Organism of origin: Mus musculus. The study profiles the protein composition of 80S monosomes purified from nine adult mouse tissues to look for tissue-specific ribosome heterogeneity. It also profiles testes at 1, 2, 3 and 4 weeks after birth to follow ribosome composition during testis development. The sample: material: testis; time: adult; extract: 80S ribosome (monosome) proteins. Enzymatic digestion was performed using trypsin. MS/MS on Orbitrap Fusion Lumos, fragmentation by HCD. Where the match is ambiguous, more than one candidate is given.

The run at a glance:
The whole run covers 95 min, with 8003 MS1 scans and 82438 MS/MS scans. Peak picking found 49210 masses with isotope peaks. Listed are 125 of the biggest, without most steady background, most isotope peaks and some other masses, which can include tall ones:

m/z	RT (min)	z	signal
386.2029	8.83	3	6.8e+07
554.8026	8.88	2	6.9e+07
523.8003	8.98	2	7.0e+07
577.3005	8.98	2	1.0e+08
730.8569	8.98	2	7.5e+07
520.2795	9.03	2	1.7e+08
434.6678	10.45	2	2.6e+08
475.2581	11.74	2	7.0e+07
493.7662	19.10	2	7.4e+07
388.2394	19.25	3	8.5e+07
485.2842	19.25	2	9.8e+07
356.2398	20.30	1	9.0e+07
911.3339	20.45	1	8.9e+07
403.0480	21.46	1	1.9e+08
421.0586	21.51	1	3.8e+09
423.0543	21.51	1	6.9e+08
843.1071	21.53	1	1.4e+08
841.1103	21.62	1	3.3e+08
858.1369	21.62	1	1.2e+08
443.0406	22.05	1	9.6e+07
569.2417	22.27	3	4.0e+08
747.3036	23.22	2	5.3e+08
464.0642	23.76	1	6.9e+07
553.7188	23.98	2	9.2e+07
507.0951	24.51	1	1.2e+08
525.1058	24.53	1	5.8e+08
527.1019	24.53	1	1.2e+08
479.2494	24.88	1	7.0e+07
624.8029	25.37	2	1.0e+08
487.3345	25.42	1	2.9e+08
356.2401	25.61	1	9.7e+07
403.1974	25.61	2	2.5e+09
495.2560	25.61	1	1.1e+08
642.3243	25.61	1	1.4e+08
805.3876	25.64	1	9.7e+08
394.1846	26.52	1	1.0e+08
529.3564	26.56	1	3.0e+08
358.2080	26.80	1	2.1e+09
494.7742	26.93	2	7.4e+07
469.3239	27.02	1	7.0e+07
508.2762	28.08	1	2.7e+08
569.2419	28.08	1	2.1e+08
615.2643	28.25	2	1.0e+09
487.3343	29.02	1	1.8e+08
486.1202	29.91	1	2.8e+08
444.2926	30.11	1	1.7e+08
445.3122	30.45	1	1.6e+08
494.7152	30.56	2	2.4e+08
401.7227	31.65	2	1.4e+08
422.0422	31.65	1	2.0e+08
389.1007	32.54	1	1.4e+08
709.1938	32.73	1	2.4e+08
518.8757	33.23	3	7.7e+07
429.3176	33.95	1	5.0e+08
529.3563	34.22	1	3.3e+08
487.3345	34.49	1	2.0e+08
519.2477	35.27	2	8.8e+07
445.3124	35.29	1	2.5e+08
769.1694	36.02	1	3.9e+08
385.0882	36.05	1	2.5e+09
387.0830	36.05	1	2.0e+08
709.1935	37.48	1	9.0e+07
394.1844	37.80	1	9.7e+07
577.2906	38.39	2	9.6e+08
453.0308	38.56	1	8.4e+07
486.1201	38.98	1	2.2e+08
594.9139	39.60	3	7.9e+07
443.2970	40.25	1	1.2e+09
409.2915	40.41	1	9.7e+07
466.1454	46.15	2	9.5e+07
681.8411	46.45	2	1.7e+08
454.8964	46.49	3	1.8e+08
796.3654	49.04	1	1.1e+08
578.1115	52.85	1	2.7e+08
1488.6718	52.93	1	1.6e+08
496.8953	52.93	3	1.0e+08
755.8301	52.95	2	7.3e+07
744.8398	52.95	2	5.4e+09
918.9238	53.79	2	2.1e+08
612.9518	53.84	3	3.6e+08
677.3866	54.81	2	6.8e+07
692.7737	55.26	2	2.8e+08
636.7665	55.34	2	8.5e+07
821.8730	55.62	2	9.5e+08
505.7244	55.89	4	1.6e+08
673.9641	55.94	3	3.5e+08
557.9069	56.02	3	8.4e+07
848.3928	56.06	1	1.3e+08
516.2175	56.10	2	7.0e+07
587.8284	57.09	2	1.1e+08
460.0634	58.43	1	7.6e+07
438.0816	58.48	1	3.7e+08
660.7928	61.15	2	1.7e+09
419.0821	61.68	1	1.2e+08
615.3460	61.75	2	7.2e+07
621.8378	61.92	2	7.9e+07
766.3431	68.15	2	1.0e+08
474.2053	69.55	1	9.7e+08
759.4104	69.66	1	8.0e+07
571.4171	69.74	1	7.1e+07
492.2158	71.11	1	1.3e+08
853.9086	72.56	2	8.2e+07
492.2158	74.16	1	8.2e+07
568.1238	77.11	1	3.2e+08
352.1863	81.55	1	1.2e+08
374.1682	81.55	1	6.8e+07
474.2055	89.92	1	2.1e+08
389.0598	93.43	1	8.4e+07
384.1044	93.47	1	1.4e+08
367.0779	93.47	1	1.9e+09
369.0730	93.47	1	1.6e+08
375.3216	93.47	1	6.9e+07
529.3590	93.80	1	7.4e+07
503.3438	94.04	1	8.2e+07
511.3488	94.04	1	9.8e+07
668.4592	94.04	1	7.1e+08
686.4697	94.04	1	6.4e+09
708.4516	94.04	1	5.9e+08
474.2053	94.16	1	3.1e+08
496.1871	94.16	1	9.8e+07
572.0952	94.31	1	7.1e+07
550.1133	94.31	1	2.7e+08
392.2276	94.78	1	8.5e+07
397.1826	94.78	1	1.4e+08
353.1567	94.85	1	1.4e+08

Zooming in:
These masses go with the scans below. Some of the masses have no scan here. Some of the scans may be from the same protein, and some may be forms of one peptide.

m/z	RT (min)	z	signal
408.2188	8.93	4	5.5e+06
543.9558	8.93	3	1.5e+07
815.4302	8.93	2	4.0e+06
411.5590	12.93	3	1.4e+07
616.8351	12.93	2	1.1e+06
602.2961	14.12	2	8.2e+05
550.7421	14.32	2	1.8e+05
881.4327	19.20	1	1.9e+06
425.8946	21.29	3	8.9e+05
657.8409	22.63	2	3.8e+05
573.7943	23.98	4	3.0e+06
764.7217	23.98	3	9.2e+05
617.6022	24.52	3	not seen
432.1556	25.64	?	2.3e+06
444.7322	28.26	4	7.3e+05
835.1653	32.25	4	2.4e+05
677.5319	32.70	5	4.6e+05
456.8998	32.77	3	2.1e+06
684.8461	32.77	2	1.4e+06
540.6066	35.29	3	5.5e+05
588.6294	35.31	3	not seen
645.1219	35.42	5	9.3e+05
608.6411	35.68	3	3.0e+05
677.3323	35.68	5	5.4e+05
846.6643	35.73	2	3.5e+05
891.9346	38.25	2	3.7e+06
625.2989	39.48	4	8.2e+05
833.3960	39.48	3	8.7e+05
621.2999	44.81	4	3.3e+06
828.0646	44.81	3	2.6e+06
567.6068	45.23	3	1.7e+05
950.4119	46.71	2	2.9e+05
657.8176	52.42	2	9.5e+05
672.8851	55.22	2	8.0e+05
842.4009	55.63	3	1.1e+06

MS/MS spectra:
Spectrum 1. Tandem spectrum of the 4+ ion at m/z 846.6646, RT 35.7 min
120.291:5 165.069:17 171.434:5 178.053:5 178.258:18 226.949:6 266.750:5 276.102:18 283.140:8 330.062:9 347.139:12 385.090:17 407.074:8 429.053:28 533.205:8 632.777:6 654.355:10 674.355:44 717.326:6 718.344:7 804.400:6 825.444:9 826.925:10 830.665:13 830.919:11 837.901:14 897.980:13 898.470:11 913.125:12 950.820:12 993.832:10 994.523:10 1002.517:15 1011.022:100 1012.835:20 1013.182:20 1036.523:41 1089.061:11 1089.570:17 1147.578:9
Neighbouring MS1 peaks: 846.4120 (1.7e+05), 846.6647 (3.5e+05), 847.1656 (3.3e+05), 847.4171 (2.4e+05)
Suggested sequence: M[+15.9949]QAGEIGEMKDGVPEGTQLQAHRNPTYRPR with an M+1 precursor
Reliability: probable, 90%
Protein: Y-box-binding protein 3 (Ybx3, Q9JKB3)
Assigned peaks: 276.102 is b2 | 283.140 is b3-CH4SO | 347.139 is b3 | 533.205 is b5 | 674.355 is y17+++ | 897.980 is y15++ | 913.125 is y24+++ | 950.820 is y25+++ | 993.832 is y26+++ | 1002.517 is y17-NH3++ | 1011.022 is y17++ | 1012.835 is y27+++ | 1036.523 is y28+++ | 1089.061 is y19++ | 1089.570 is y19++ iso1

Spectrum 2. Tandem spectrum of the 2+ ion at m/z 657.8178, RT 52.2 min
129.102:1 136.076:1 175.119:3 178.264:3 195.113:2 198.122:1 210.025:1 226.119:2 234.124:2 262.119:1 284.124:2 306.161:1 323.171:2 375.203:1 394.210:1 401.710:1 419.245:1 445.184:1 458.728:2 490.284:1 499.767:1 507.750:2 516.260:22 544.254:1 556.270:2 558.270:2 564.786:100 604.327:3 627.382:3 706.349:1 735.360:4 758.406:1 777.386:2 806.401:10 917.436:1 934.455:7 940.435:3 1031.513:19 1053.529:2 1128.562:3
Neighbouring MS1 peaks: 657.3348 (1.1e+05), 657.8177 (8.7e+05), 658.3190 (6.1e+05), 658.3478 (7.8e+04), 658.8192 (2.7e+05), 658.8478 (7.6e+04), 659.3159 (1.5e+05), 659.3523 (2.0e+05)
Suggested sequence: ADPPQAMNALMR
Reliability: secure, 99%
Protein: Interleukin enhancer-binding factor 3 (Ilf3, Q9Z1X4)
Assigned peaks: 175.119 is y1 | 195.113 is internal-PP | 198.122 is internal-PQ-CO | 226.119 is internal-PQ | 284.124 is b3 | 306.161 is y2 | 323.171 is internal-PPQ | 394.210 is internal-PPQA | 419.245 is y3 | 445.184 is internal-QAMN | 490.284 is y4 | 507.750 is y9-NH3++ | 516.260 is y9++ | 556.270 is y10-NH3++ | 564.786 is y10++ | 604.327 is y5 | 735.360 is y6 | 806.401 is y7 | 917.436 is y8-NH3 | 934.455 is y8 | 1031.513 is y9 | 1128.562 is y10

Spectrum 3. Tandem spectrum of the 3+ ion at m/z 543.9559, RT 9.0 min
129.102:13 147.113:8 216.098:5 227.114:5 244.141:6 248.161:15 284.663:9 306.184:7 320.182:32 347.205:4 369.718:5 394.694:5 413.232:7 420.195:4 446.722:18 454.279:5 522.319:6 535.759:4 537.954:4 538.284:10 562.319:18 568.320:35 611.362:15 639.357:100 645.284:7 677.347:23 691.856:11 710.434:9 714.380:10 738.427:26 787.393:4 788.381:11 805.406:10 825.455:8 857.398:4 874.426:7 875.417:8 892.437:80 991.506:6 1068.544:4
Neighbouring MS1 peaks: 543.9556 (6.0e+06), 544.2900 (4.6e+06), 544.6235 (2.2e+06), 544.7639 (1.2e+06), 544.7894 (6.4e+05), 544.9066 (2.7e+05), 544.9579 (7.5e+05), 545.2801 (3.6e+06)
Suggested sequence: SRPLNAVSQDGKETK
Reliability: secure, 99%
Protein: Y-box-binding protein 3 (Ybx3, Q9JKB3)
Assigned peaks: 129.102 is y1-H2O | 147.113 is y1 | 216.098 is internal-SQ | 227.114 is b2-NH3 | 244.141 is b2 | 248.161 is y2 | 284.663 is b5++ | 320.182 is b6++ | 369.718 is b7++ | 394.694 is y7-NH3++ | 413.232 is b8++ | 446.722 is y8++ | 454.279 is b4 | 537.954 is prec-H2O+++ | 538.284 is prec-NH3+++ | 562.319 is y5 | 568.320 is b5 | 611.362 is a6 | 639.357 is b6 | 677.347 is y6 | 691.856 is b13++ | 710.434 is a7 | 738.427 is b7 | 787.393 is y7-H2O | 788.381 is y7-NH3 | 805.406 is y7 | 825.455 is b8 | 874.426 is y8-H2O | 875.417 is y8-NH3 | 892.437 is y8 | 991.506 is y9 | 1068.544 is b10

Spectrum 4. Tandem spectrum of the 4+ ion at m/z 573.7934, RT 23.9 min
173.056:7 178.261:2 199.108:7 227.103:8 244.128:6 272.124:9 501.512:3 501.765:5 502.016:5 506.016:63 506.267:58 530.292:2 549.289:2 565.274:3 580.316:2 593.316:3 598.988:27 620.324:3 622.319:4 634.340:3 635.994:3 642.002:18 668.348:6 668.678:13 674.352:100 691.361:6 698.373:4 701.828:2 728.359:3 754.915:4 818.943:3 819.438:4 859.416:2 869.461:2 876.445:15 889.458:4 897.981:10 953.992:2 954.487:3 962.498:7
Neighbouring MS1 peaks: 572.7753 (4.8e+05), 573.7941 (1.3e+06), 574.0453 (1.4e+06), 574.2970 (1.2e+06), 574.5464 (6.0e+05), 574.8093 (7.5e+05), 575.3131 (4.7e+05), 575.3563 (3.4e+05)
Suggested sequence: DGVPEGTQLQAHRNPTYRPR
Reliability: secure, 99%
Protein: Y-box-binding protein 3 (Ybx3, Q9JKB3)
Assigned peaks: 173.056 is b2 | 199.108 is internal-PT | 227.103 is internal-PE | 244.128 is a3 | 272.124 is b3 | 506.016 is y17++++ | 506.267 is y17++++ iso1 | 530.292 is y8++ | 598.988 is y15+++ | 634.340 is y10++ | 642.002 is y16+++ | 674.352 is y17+++ | 698.373 is y11++ | 754.915 is y12++ | 818.943 is y13++ | 819.438 is y13++ iso1 | 869.461 is y14++ | 889.458 is y15-NH3++ | 897.981 is y15++ | 953.992 is y16-NH3++ | 954.487 is y16-NH3++ iso1 | 962.498 is y16++
Likely also present: DGVGQAASEVSK, charge 2, m/z 574.28; its peaks: 549.289 is y5 | 620.324 is y6 | 691.361 is y7 | 876.445 is y9

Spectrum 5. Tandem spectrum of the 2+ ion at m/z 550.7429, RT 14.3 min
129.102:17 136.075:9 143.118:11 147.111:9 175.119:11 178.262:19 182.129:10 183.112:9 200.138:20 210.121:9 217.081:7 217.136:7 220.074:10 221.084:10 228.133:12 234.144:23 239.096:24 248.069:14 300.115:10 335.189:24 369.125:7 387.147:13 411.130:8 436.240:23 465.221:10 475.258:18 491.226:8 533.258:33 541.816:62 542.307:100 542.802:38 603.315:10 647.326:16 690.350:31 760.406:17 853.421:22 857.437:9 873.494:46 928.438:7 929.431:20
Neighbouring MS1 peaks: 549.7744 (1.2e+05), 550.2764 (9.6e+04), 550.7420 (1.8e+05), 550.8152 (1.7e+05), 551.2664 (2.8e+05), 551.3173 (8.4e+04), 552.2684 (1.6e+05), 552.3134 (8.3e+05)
Suggested sequence: C[+57.0215]SYSQGSVGR
Reliability: secure, 99%
Protein: Putative E3 ubiquitin-protein ligase UBR7 (Ubr7, Q8BU04)
Assigned peaks: 136.075 is imm. Y | 175.119 is y1 | 220.074 is a2 | 248.069 is b2 | 411.130 is b3 | 475.258 is y5 | 603.315 is y6 | 690.350 is y7 | 853.421 is y8
Likely also present: QVLIRPC[+57.0215]SK, charge 2, m/z 550.82; its peaks: 147.111 is y1 | 228.133 is b2 | 234.144 is y2 | 491.226 is y4 | 647.326 is y5 | 760.406 is y6 | 873.494 is y7

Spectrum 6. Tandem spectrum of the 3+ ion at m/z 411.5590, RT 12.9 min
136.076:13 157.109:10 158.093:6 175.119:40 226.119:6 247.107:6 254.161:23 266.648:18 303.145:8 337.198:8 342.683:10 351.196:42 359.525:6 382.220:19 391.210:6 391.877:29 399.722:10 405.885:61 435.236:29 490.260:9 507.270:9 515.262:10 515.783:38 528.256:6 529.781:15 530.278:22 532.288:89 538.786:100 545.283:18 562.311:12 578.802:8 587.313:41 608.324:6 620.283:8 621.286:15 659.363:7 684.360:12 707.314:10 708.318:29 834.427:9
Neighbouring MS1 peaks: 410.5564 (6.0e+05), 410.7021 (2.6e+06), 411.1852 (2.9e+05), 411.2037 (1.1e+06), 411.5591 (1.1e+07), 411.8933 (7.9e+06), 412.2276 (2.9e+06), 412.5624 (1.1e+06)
Suggested sequence: RPQYRPPYR
Reliability: secure, 99%
Protein: Y-box-binding protein 3 (Ybx3, Q9JKB3)
Assigned peaks: 136.076 is imm. Y | 157.109 is y1-H2O | 158.093 is y1-NH3 | 175.119 is y1 | 226.119 is internal-PQ | 254.161 is b2 | 266.648 is y4++ | 342.683 is b5-NH3++ | 351.196 is b5++ | 359.525 is y8+++ | 382.220 is b3 | 391.210 is b6-NH3++ | 399.722 is b6++ | 405.885 is prec-NH3+++ | 435.236 is y3 | 490.260 is y7++ | 515.262 is y4-NH3 | 528.256 is b4-NH3 | 529.781 is b8++ | 530.278 is y8-NH3++ | 532.288 is y4 | 538.786 is y8++ | 545.283 is b4 | 684.360 is b5-NH3 | 834.427 is y6-NH3

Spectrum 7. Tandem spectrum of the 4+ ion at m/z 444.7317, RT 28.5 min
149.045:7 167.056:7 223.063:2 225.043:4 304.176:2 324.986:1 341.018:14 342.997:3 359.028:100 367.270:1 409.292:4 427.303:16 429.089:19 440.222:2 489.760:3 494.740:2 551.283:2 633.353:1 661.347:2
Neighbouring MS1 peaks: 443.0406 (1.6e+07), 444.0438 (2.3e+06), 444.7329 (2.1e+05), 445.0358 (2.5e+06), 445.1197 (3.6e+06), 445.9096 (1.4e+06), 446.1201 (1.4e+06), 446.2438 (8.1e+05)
Suggested sequence: RFPPYHVGQTFDRR
Reliability: probable, 90%
Protein: Y-box-binding protein 3 (Ybx3, Q9JKB3)
Assigned peaks: 304.176 is b2 | 440.222 is y7++ | 489.760 is y8++ | 633.353 is a5 | 661.347 is b5

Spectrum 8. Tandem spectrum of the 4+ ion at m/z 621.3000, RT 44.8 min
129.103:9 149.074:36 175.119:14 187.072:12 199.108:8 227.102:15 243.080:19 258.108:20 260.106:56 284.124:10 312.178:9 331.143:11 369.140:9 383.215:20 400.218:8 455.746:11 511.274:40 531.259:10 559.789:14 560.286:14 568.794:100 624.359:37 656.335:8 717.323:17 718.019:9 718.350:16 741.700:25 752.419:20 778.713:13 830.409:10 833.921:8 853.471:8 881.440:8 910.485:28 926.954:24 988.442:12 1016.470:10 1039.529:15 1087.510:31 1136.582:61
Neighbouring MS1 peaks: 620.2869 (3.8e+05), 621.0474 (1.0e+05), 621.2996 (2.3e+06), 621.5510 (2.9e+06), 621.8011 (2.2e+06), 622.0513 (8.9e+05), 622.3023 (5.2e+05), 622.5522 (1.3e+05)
Suggested sequence: MQAGEIGEMKDGVPEGTQLQAHR
Reliability: secure, 99%
Protein: Y-box-binding protein 3 (Ybx3, Q9JKB3)
Assigned peaks: 175.119 is y1 | 187.072 is internal-GE | 199.108 is internal-PE-CO | 227.102 is internal-PE | 243.080 is b2-NH3 | 258.108 is internal-AGE | 260.106 is b2 | 284.124 is internal-PEG | 312.178 is y2 | 331.143 is b3 | 383.215 is y3 | 400.218 is internal-KDGV | 455.746 is y8++ | 511.274 is y4 | 559.789 is y10-H2O++ | 560.286 is y10-NH3++ | 568.794 is y10++ | 624.359 is y5 | 718.019 is y20+++ | 718.350 is y20+++ iso1 | 741.700 is y21+++ | 752.419 is y6 | 833.921 is y15++ | 853.471 is y7 | 910.485 is y8 | 926.954 is y17++ | 1039.529 is y9 | 1136.582 is y10

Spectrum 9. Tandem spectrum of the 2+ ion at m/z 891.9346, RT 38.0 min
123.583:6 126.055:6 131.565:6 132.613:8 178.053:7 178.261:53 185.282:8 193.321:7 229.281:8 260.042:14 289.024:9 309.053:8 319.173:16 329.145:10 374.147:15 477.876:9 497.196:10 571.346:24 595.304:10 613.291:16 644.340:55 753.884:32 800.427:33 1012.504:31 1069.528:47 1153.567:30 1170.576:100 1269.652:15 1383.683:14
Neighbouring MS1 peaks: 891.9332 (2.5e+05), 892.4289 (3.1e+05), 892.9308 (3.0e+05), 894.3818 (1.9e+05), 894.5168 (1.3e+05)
Suggested sequence: GAEAANVTGPDGVPVEGSR
Reliability: secure, 99%
Protein: Y-box-binding protein 3 (Ybx3, Q9JKB3)
Assigned peaks: 319.173 is y3 | 329.145 is b4 | 497.196 is b6-NH3 | 613.291 is b7 | 644.340 is y6 | 800.427 is y8 | 1012.504 is y10 | 1069.528 is y11 | 1170.576 is y12 | 1269.652 is y13 | 1383.683 is y14

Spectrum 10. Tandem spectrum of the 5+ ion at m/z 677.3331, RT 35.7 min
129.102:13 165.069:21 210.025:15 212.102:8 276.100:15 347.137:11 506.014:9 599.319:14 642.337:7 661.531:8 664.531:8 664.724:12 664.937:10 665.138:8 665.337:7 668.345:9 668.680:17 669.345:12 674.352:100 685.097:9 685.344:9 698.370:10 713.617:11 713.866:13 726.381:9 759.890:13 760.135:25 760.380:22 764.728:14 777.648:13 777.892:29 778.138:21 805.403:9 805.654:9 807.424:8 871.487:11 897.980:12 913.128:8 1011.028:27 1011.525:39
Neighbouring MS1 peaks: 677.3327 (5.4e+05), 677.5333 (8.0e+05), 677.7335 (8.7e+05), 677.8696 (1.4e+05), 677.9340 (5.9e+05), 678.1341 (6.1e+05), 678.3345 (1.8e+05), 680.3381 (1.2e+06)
Compared with scan 4, this peptide measures about 1090.48 Da heavier. The peaks in common include that scan's y11++, y15++ and y17+++.
Suggested sequence: M[+15.9949]QAGEIGEMKDGVPEGTQLQAHRNPTYRPR
Reliability: probable, 90%
Protein: Y-box-binding protein 3 (Ybx3, Q9JKB3)
Assigned peaks: 212.102 is b2-CH4SO | 276.100 is b2 | 347.137 is b3 | 664.531 is prec-CH4SO^5 | 674.352 is y17+++ | 698.370 is y11++ | 726.381 is y19+++ | 764.728 is y20+++ | 807.424 is y21+++ | 897.980 is y15++ | 913.128 is y24+++ | 1011.028 is y17++ | 1011.525 is y17++ iso1

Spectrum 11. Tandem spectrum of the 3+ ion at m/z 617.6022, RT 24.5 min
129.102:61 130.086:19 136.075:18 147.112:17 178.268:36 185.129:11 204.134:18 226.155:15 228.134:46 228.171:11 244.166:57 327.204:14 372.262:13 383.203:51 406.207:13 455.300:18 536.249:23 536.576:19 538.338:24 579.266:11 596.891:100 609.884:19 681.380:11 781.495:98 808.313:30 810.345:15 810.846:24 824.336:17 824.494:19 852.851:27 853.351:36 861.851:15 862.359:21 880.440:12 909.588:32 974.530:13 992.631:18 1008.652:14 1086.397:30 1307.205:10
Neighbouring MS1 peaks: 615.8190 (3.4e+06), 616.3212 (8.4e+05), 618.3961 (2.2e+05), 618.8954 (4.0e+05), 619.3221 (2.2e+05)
Suggested sequence: DEYREDYDAGRGGYGK
Reliability: probable, 90%
Protein: Nuclear cap-binding protein subunit 2 (Ncbp2, Q9CQ49)
Assigned peaks: 129.102 is y1-H2O | 130.086 is y1-NH3 | 136.075 is imm. Y | 147.112 is y1 | 204.134 is y2 | 383.203 is y8++ | 406.207 is y4-H2O | 536.249 is y14+++ | 808.313 is b6 | 824.336 is b14++ | 852.851 is b15++ | 853.351 is b15++ iso1 | 1086.397 is b8

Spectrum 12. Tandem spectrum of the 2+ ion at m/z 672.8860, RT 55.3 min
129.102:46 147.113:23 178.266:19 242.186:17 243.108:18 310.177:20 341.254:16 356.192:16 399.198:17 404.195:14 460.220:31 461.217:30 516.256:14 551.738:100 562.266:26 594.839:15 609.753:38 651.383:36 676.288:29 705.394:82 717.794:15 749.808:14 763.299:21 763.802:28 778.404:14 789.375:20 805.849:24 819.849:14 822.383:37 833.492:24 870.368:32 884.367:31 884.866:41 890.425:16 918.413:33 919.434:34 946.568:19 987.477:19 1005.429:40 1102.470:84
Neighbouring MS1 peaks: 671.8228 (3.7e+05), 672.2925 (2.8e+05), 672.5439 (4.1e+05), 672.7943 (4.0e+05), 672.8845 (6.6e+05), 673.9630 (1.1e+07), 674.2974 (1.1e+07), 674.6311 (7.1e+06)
Suggested sequence: [+43.0058]-LNQLKPGLQYK
Reliability: probable, 90%
Protein: Interleukin enhancer-binding factor 3 (Ilf3, Q9Z1X4)
Assigned peaks: 129.102 is a1 | 147.113 is y1 | 310.177 is y2 | 356.192 is internal-NQL | 399.198 is b3 | 594.839 is y10++ | 705.394 is y6 | 833.492 is y7 | 946.568 is y8

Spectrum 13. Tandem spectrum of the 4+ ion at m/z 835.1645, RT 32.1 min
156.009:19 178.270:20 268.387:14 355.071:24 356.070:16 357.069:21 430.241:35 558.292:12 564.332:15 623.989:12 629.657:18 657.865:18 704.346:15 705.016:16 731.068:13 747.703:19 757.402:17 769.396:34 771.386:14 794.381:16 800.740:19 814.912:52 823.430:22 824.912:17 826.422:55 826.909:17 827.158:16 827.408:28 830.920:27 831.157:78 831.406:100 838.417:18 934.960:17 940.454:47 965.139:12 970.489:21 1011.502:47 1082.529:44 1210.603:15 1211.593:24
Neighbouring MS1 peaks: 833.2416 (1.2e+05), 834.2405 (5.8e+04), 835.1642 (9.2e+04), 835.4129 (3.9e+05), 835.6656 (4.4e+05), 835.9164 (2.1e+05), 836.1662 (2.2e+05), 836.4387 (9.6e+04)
Suggested sequence: no confident match

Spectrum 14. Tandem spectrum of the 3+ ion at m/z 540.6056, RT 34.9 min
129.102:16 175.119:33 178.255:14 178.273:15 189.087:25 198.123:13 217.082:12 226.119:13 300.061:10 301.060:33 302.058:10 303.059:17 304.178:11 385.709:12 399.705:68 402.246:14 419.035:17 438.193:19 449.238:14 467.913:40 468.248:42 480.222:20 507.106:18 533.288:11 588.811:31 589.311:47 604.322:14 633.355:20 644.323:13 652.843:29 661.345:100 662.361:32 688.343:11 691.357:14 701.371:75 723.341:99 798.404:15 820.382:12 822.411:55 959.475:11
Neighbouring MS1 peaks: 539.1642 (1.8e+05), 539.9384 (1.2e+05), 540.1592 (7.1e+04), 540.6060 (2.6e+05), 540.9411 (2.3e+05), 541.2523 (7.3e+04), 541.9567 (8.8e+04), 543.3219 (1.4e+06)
Suggested sequence: RFPPYHVGQTFDR
Reliability: probable, 90%
Protein: Y-box-binding protein 3 (Ybx3, Q9JKB3)
Assigned peaks: 175.119 is y1 | 304.178 is b2 | 399.705 is b6++ | 449.238 is b7++ | 633.355 is a5 | 644.323 is b5-NH3 | 661.345 is b5 | 723.341 is y6 | 798.404 is b6 | 822.411 is y7 | 959.475 is y8

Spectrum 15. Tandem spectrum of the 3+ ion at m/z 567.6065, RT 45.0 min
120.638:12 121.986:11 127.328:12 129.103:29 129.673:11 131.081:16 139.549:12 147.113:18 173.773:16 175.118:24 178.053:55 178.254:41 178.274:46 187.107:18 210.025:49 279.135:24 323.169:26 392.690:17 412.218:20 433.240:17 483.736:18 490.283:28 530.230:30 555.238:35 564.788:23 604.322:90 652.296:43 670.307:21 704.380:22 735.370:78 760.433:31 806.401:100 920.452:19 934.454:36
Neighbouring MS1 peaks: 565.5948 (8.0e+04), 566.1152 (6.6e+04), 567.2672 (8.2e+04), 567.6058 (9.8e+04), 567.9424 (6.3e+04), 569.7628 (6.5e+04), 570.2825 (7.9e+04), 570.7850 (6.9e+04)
Relative to scan 2, this peptide measures about 386.18 Da heavier. Recurring here: that scan's y1, y4, y5, y6, y7, y8 and y10++. Moved by the same mass: that scan's b3 to 670.307 (b6 here).
Suggested sequence: EEKADPPQAMNALMR
Reliability: secure, 99%
Protein: Interleukin enhancer-binding factor 3 (Ilf3, Q9Z1X4)
Assigned peaks: 175.118 is y1 | 412.218 is internal-KADP | 483.736 is b9++ | 490.283 is y4 | 555.238 is b5-H2O | 564.788 is y10++ | 604.322 is y5 | 652.296 is b6-H2O | 670.307 is b6 | 735.370 is y6 | 806.401 is y7 | 934.454 is y8

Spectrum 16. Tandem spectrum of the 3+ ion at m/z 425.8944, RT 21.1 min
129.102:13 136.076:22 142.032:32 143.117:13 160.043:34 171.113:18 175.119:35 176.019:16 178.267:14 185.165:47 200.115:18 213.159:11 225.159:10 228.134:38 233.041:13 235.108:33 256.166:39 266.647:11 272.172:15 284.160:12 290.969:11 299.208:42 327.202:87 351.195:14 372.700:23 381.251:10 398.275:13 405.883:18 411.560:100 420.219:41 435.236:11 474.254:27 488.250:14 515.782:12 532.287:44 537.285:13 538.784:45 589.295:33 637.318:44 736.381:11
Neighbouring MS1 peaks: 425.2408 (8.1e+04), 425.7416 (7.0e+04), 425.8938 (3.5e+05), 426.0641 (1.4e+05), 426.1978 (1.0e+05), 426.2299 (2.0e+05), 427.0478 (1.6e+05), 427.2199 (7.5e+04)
Against scan 6, this peptide measures about 43.01 Da heavier. Recurring here: scan 6's y1, y3, y4, y4++ and y8++. Shifted by that mass, divided by the ion's charge: that scan's b5++ to 372.700.
Suggested sequence: [+43.0058]-RPQYRPPYR
Reliability: favoured, 80%
Protein: Y-box-binding protein 3 (Ybx3, Q9JKB3), if the peptide is right
Assigned peaks: 136.076 is imm. Y | 175.119 is y1 | 200.115 is b1 | 266.647 is y4++ | 372.700 is b5++ | 420.219 is prec-NH3+++ | 435.236 is y3 | 532.287 is y4 | 538.784 is y8++

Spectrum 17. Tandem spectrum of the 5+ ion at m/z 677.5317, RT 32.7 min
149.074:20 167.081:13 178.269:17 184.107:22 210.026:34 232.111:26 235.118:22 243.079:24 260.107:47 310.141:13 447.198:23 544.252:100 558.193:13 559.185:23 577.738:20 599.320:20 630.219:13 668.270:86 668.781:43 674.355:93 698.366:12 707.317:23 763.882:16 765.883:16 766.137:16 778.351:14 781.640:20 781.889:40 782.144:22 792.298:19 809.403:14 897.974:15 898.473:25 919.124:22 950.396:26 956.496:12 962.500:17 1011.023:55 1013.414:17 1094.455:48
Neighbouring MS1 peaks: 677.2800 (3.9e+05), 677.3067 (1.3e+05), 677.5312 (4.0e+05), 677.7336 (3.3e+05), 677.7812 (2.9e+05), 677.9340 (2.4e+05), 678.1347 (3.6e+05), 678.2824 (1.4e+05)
Suggested sequence: MQAGEIGEM[+15.9949]KDGVPEGTQLQAHRNPTYRPR with an M+1 precursor
Reliability: uncertain, 60%
Protein: Y-box-binding protein 3 (Ybx3, Q9JKB3), if the peptide is right
Assigned peaks: 232.111 is a2 | 243.079 is b2-NH3 | 260.107 is b2 | 674.355 is y17+++ | 698.366 is y11++ | 897.974 is y15++ | 898.473 is y15++ iso1 | 962.500 is y16++ | 1011.023 is y17++

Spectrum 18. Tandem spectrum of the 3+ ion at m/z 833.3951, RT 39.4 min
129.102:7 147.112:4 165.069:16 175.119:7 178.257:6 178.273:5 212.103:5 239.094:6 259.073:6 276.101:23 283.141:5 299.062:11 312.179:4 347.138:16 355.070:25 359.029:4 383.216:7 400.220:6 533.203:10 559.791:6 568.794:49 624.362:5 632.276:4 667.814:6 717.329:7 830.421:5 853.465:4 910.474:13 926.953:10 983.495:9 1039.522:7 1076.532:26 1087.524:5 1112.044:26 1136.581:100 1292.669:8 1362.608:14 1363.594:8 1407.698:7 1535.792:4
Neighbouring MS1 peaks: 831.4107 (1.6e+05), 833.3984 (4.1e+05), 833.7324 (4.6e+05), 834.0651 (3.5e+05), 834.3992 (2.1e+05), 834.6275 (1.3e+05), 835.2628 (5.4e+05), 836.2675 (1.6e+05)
Compared with scan 8, the neutral mass is about 15.99 Da heavier. Shared peaks include scan 8's y2, y3, y5, y7, y9, y10, y10++ and y17++. Moved by the same mass: scan 8's b2 to 276.101, b3 to 347.138.
Suggested sequence: M[+15.9949]QAGEIGEMKDGVPEGTQLQAHR
Reliability: secure, 99%
Protein: Y-box-binding protein 3 (Ybx3, Q9JKB3)
Assigned peaks: 175.119 is y1 | 212.103 is b2-CH4SO | 259.073 is b2-NH3 | 276.101 is b2 | 283.141 is b3-CH4SO | 312.179 is y2 | 347.138 is b3 | 383.216 is y3 | 400.220 is internal-KDGV | 533.203 is b5 | 559.791 is y10-H2O++ | 568.794 is y10++ | 624.362 is y5 | 632.276 is b12++ | 853.465 is y7 | 926.953 is y17++ | 983.495 is y18++ | 1039.522 is y9 | 1076.532 is y20++ | 1112.044 is y21++ | 1136.581 is y10 | 1292.669 is y12 | 1362.608 is b13 | 1407.698 is y13 | 1535.792 is y14

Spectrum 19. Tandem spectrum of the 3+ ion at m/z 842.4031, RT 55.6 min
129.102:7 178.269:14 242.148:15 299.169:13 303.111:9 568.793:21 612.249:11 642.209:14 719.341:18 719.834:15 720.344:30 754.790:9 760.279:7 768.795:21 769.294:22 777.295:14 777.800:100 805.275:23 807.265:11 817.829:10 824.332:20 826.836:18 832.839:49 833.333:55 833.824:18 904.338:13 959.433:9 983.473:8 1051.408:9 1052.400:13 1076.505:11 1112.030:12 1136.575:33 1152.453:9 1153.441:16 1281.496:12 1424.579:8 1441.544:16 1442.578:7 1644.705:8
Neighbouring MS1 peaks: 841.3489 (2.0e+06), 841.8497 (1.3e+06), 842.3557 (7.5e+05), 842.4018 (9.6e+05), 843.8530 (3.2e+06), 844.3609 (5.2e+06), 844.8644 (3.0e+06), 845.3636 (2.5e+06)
Suggested sequence: [+43.0058]-MQAGEIGEMKDGVPEGTQLQAHR
Reliability: outside chance, 30%
Protein: Y-box-binding protein 3 (Ybx3, Q9JKB3), if the peptide is right
Assigned peaks: 303.111 is b2 | 568.793 is y10++ | 983.473 is y18++ | 1076.505 is y20++ | 1112.030 is y21++ | 1136.575 is y10

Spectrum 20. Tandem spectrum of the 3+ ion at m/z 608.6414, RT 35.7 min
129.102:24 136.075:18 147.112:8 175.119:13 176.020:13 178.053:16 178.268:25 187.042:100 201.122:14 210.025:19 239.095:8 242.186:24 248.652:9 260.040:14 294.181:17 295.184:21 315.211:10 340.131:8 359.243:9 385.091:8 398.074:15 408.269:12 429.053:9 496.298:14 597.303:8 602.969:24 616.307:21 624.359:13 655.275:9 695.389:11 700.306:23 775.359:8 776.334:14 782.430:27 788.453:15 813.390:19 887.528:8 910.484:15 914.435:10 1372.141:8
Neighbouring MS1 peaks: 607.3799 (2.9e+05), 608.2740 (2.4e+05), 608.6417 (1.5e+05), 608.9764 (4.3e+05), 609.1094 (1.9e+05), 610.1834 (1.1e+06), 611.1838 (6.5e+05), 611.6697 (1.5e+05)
Suggested sequence: [+43.0058]-QQREDITQSAQHALR
Reliability: probable, 85%
Protein: Interleukin enhancer-binding factor 3 (Ilf3, Q9Z1X4)
Assigned peaks: 175.119 is y1 | 248.652 is y4++ | 359.243 is y3 | 496.298 is y4 | 602.969 is prec-NH3+++ | 624.359 is y5 | 695.389 is y6 | 700.306 is b5 | 782.430 is y7 | 813.390 is b6 | 910.484 is y8 | 914.435 is b7

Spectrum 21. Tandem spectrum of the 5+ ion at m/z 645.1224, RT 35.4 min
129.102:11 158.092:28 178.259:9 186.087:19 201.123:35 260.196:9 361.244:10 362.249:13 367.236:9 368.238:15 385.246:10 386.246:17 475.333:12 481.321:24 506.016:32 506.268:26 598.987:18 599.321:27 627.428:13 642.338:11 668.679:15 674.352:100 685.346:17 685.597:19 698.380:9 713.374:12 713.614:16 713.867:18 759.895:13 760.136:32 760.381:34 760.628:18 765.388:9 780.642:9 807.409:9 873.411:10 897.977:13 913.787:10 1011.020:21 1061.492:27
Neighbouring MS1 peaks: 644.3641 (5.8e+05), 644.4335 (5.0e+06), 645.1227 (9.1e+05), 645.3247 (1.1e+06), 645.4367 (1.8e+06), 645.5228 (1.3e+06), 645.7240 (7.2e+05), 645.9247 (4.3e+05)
Compared with scan 4, this peptide measures about 929.43 Da heavier. The peaks in common include scan 4's y15++, y15+++ and y17+++.
Suggested sequence: NAGEIGEMKDGVPEGTQLQAHRNPTYRPR
Reliability: uncertain, 60%
Protein: a variant or close relative of Y-box-binding protein 3 (Ybx3, Q9JKB3), if the peptide is right
Assigned peaks: 158.092 is a2 | 186.087 is b2 | 598.987 is y15+++ | 599.321 is y15+++ iso1 | 674.352 is y17+++ | 897.977 is y15++ | 1011.020 is y17++

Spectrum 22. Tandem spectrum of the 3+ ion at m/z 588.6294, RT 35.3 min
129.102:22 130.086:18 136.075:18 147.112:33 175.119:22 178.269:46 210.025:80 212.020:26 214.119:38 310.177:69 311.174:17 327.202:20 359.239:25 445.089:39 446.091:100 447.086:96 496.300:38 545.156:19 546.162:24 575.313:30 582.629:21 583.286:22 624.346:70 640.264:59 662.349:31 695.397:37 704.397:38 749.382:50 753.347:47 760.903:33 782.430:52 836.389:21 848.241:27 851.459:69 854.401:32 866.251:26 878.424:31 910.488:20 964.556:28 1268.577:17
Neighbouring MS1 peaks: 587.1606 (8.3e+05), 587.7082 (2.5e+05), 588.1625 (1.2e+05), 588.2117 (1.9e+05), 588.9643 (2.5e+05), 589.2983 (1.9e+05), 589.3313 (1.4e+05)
Against scan 20, the neutral mass is about 60.04 Da lighter. Shared peaks include scan 20's y1, y3, y4, y5, y6, y7 and y8. Shifted by that mass: scan 20's b5 to 640.264, b6 to 753.347, b7 to 854.401.
Suggested sequence: [-17.0265]-QQREDITQSAQHALR
Reliability: secure, 99%
Protein: Interleukin enhancer-binding factor 3 (Ilf3, Q9Z1X4)
Assigned peaks: 175.119 is y1 | 359.239 is y3 | 496.300 is y4 | 582.629 is prec-H2O+++ | 624.346 is y5 | 640.264 is b5 | 695.397 is y6 | 753.347 is b6 | 782.430 is y7 | 836.389 is b7-H2O | 854.401 is b7 | 910.488 is y8 | 1268.577 is b11

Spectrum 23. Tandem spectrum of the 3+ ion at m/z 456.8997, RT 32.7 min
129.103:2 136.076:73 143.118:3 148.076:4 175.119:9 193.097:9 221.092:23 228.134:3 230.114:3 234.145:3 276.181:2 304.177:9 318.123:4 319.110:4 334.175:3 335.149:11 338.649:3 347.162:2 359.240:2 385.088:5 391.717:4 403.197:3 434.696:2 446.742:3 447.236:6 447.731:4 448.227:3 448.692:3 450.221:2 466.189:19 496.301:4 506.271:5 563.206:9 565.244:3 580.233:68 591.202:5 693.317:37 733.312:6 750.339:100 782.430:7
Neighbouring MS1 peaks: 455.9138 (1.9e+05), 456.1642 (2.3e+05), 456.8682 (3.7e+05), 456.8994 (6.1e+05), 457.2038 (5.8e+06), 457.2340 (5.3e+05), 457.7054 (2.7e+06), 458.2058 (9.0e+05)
Compared with scan 22, the neutral mass is about 395.19 Da lighter. Recurring here: that scan's y1, y3, y4 and y7.
Suggested sequence: EDITQSAQHALR
Reliability: probable, 90%
Protein: Interleukin enhancer-binding factor 3 (Ilf3, Q9Z1X4)
Assigned peaks: 175.119 is y1 | 359.240 is y3 | 391.717 is y7++ | 446.742 is y8-H2O++ | 447.236 is y8-NH3++ | 496.301 is y4 | 506.271 is y9++ | 782.430 is y7
Likely also present: YGLNMC[+57.0215]R, charge 2, m/z 457.20; its peaks: 221.092 is b2 | 334.175 is b3 | 335.149 is y2 | 466.189 is y3 | 580.233 is y4 | 693.317 is y5 | 750.339 is y6

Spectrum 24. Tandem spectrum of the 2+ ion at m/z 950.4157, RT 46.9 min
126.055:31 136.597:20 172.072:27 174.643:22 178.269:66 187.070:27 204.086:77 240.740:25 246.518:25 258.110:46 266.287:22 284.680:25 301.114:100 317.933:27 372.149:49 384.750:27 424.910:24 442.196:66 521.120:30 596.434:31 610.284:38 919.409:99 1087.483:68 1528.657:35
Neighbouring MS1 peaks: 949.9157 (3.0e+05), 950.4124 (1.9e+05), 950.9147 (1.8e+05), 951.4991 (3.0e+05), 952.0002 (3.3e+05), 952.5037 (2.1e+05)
Suggested sequence: [+43.0058]-AGEAPTENPAPATEQSSAE
Reliability: uncertain, 40%
Protein: Y-box-binding protein 3 (Ybx3, Q9JKB3), if the peptide is right
Assigned peaks: 172.072 is b2 | 258.110 is internal-GEA | 301.114 is b3 | 372.149 is b4 | 610.284 is internal-PTENPA | 919.409 is y9 | 1087.483 is y11 | 1528.657 is y15

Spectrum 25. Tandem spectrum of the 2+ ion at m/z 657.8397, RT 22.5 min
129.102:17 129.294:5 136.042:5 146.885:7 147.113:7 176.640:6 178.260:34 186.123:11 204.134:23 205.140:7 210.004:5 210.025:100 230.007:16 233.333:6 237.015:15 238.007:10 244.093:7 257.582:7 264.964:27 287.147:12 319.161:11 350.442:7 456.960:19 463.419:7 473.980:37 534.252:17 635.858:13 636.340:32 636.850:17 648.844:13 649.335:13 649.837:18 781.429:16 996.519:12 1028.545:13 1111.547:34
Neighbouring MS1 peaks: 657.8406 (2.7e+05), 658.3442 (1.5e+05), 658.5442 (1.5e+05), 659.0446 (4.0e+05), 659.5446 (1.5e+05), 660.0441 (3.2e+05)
Suggested sequence: [+43.0058]-SRPLNAVSQDGK
Reliability: outside chance, 35%
Protein: Y-box-binding protein 3 (Ybx3, Q9JKB3), if the peptide is right
Assigned peaks: 129.102 is y1-H2O | 147.113 is y1 | 186.123 is y2-H2O | 204.134 is y2 | 287.147 is b2 | 319.161 is y3 | 534.252 is y5 | 648.844 is prec-H2O++ | 649.335 is prec-NH3++ | 649.837 is prec-NH3++ iso1 | 781.429 is b7 | 996.519 is b9 | 1028.545 is y10 | 1111.547 is b10

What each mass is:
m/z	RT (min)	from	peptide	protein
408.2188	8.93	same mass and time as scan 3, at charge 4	SRPLNAVSQDGKETK	Ybx3
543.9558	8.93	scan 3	SRPLNAVSQDGKETK	Ybx3
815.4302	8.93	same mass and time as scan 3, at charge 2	SRPLNAVSQDGKETK	Ybx3
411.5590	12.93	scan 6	RPQYRPPYR	Ybx3
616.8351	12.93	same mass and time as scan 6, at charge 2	RPQYRPPYR	Ybx3
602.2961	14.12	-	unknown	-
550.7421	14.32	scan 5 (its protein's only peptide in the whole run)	C[+57.0215]SYSQGSVGR	Ubr7 (rests on one peptide)
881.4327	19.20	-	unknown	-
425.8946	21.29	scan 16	[+43.0058]-RPQYRPPYR (uncertain)	Ybx3, if the peptide is right
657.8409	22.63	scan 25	[+43.0058]-SRPLNAVSQDGK (only a guess)	Ybx3, if the peptide is right
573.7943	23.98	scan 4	DGVPEGTQLQAHRNPTYRPR	Ybx3
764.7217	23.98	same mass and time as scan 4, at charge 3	DGVPEGTQLQAHRNPTYRPR	Ybx3
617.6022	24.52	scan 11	DEYREDYDAGRGGYGK	Ncbp2
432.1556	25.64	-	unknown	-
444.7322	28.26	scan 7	RFPPYHVGQTFDRR	Ybx3
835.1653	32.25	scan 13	unknown	-
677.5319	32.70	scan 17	MQAGEIGEM[+15.9949]KDGVPEGTQLQAHRNPTYRPR with an M+1 precursor (uncertain)	Ybx3, if the peptide is right
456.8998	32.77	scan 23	EDITQSAQHALR	Ilf3
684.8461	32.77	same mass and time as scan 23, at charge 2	EDITQSAQHALR	Ilf3
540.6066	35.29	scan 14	RFPPYHVGQTFDR	Ybx3
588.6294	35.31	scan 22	[-17.0265]-QQREDITQSAQHALR	Ilf3
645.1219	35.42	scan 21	NAGEIGEMKDGVPEGTQLQAHRNPTYRPR (uncertain)	a variant or close relative of Ybx3, if the peptide is right
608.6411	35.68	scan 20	[+43.0058]-QQREDITQSAQHALR	Ilf3
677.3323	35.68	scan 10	M[+15.9949]QAGEIGEMKDGVPEGTQLQAHRNPTYRPR	Ybx3
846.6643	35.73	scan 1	M[+15.9949]QAGEIGEMKDGVPEGTQLQAHRNPTYRPR with an M+1 precursor	Ybx3
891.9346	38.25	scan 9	GAEAANVTGPDGVPVEGSR	Ybx3
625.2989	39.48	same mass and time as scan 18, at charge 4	M[+15.9949]QAGEIGEMKDGVPEGTQLQAHR	Ybx3
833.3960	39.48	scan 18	M[+15.9949]QAGEIGEMKDGVPEGTQLQAHR	Ybx3
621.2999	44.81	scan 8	MQAGEIGEMKDGVPEGTQLQAHR	Ybx3
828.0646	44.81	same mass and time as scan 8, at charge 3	MQAGEIGEMKDGVPEGTQLQAHR	Ybx3
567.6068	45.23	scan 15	EEKADPPQAMNALMR	Ilf3
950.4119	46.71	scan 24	[+43.0058]-AGEAPTENPAPATEQSSAE (only a guess)	Ybx3, if the peptide is right
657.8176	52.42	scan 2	ADPPQAMNALMR	Ilf3
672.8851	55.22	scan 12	[+43.0058]-LNQLKPGLQYK	Ilf3
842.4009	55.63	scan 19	[+43.0058]-MQAGEIGEMKDGVPEGTQLQAHR (only a guess)	Ybx3, if the peptide is right

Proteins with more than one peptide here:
- Scans 1, 3, 4, 6, 7, 8, 9, 10, 14 and 18: 8 peptides of Y-box-binding protein 3 (Ybx3, Q9JKB3). These scans cover residues 143-161, 217-225, 228-241, 251-280 and 328-342 of its 361 residues. Scans 16, 17, 19, 21, 24 and 25 may belong here too.
- Scans 2, 12, 15, 20, 22 and 23: 5 peptides of Interleukin enhancer-binding factor 3 (Ilf3, Q9Z1X4). These scans cover residues 309-323 and 394-419 of its 898 residues.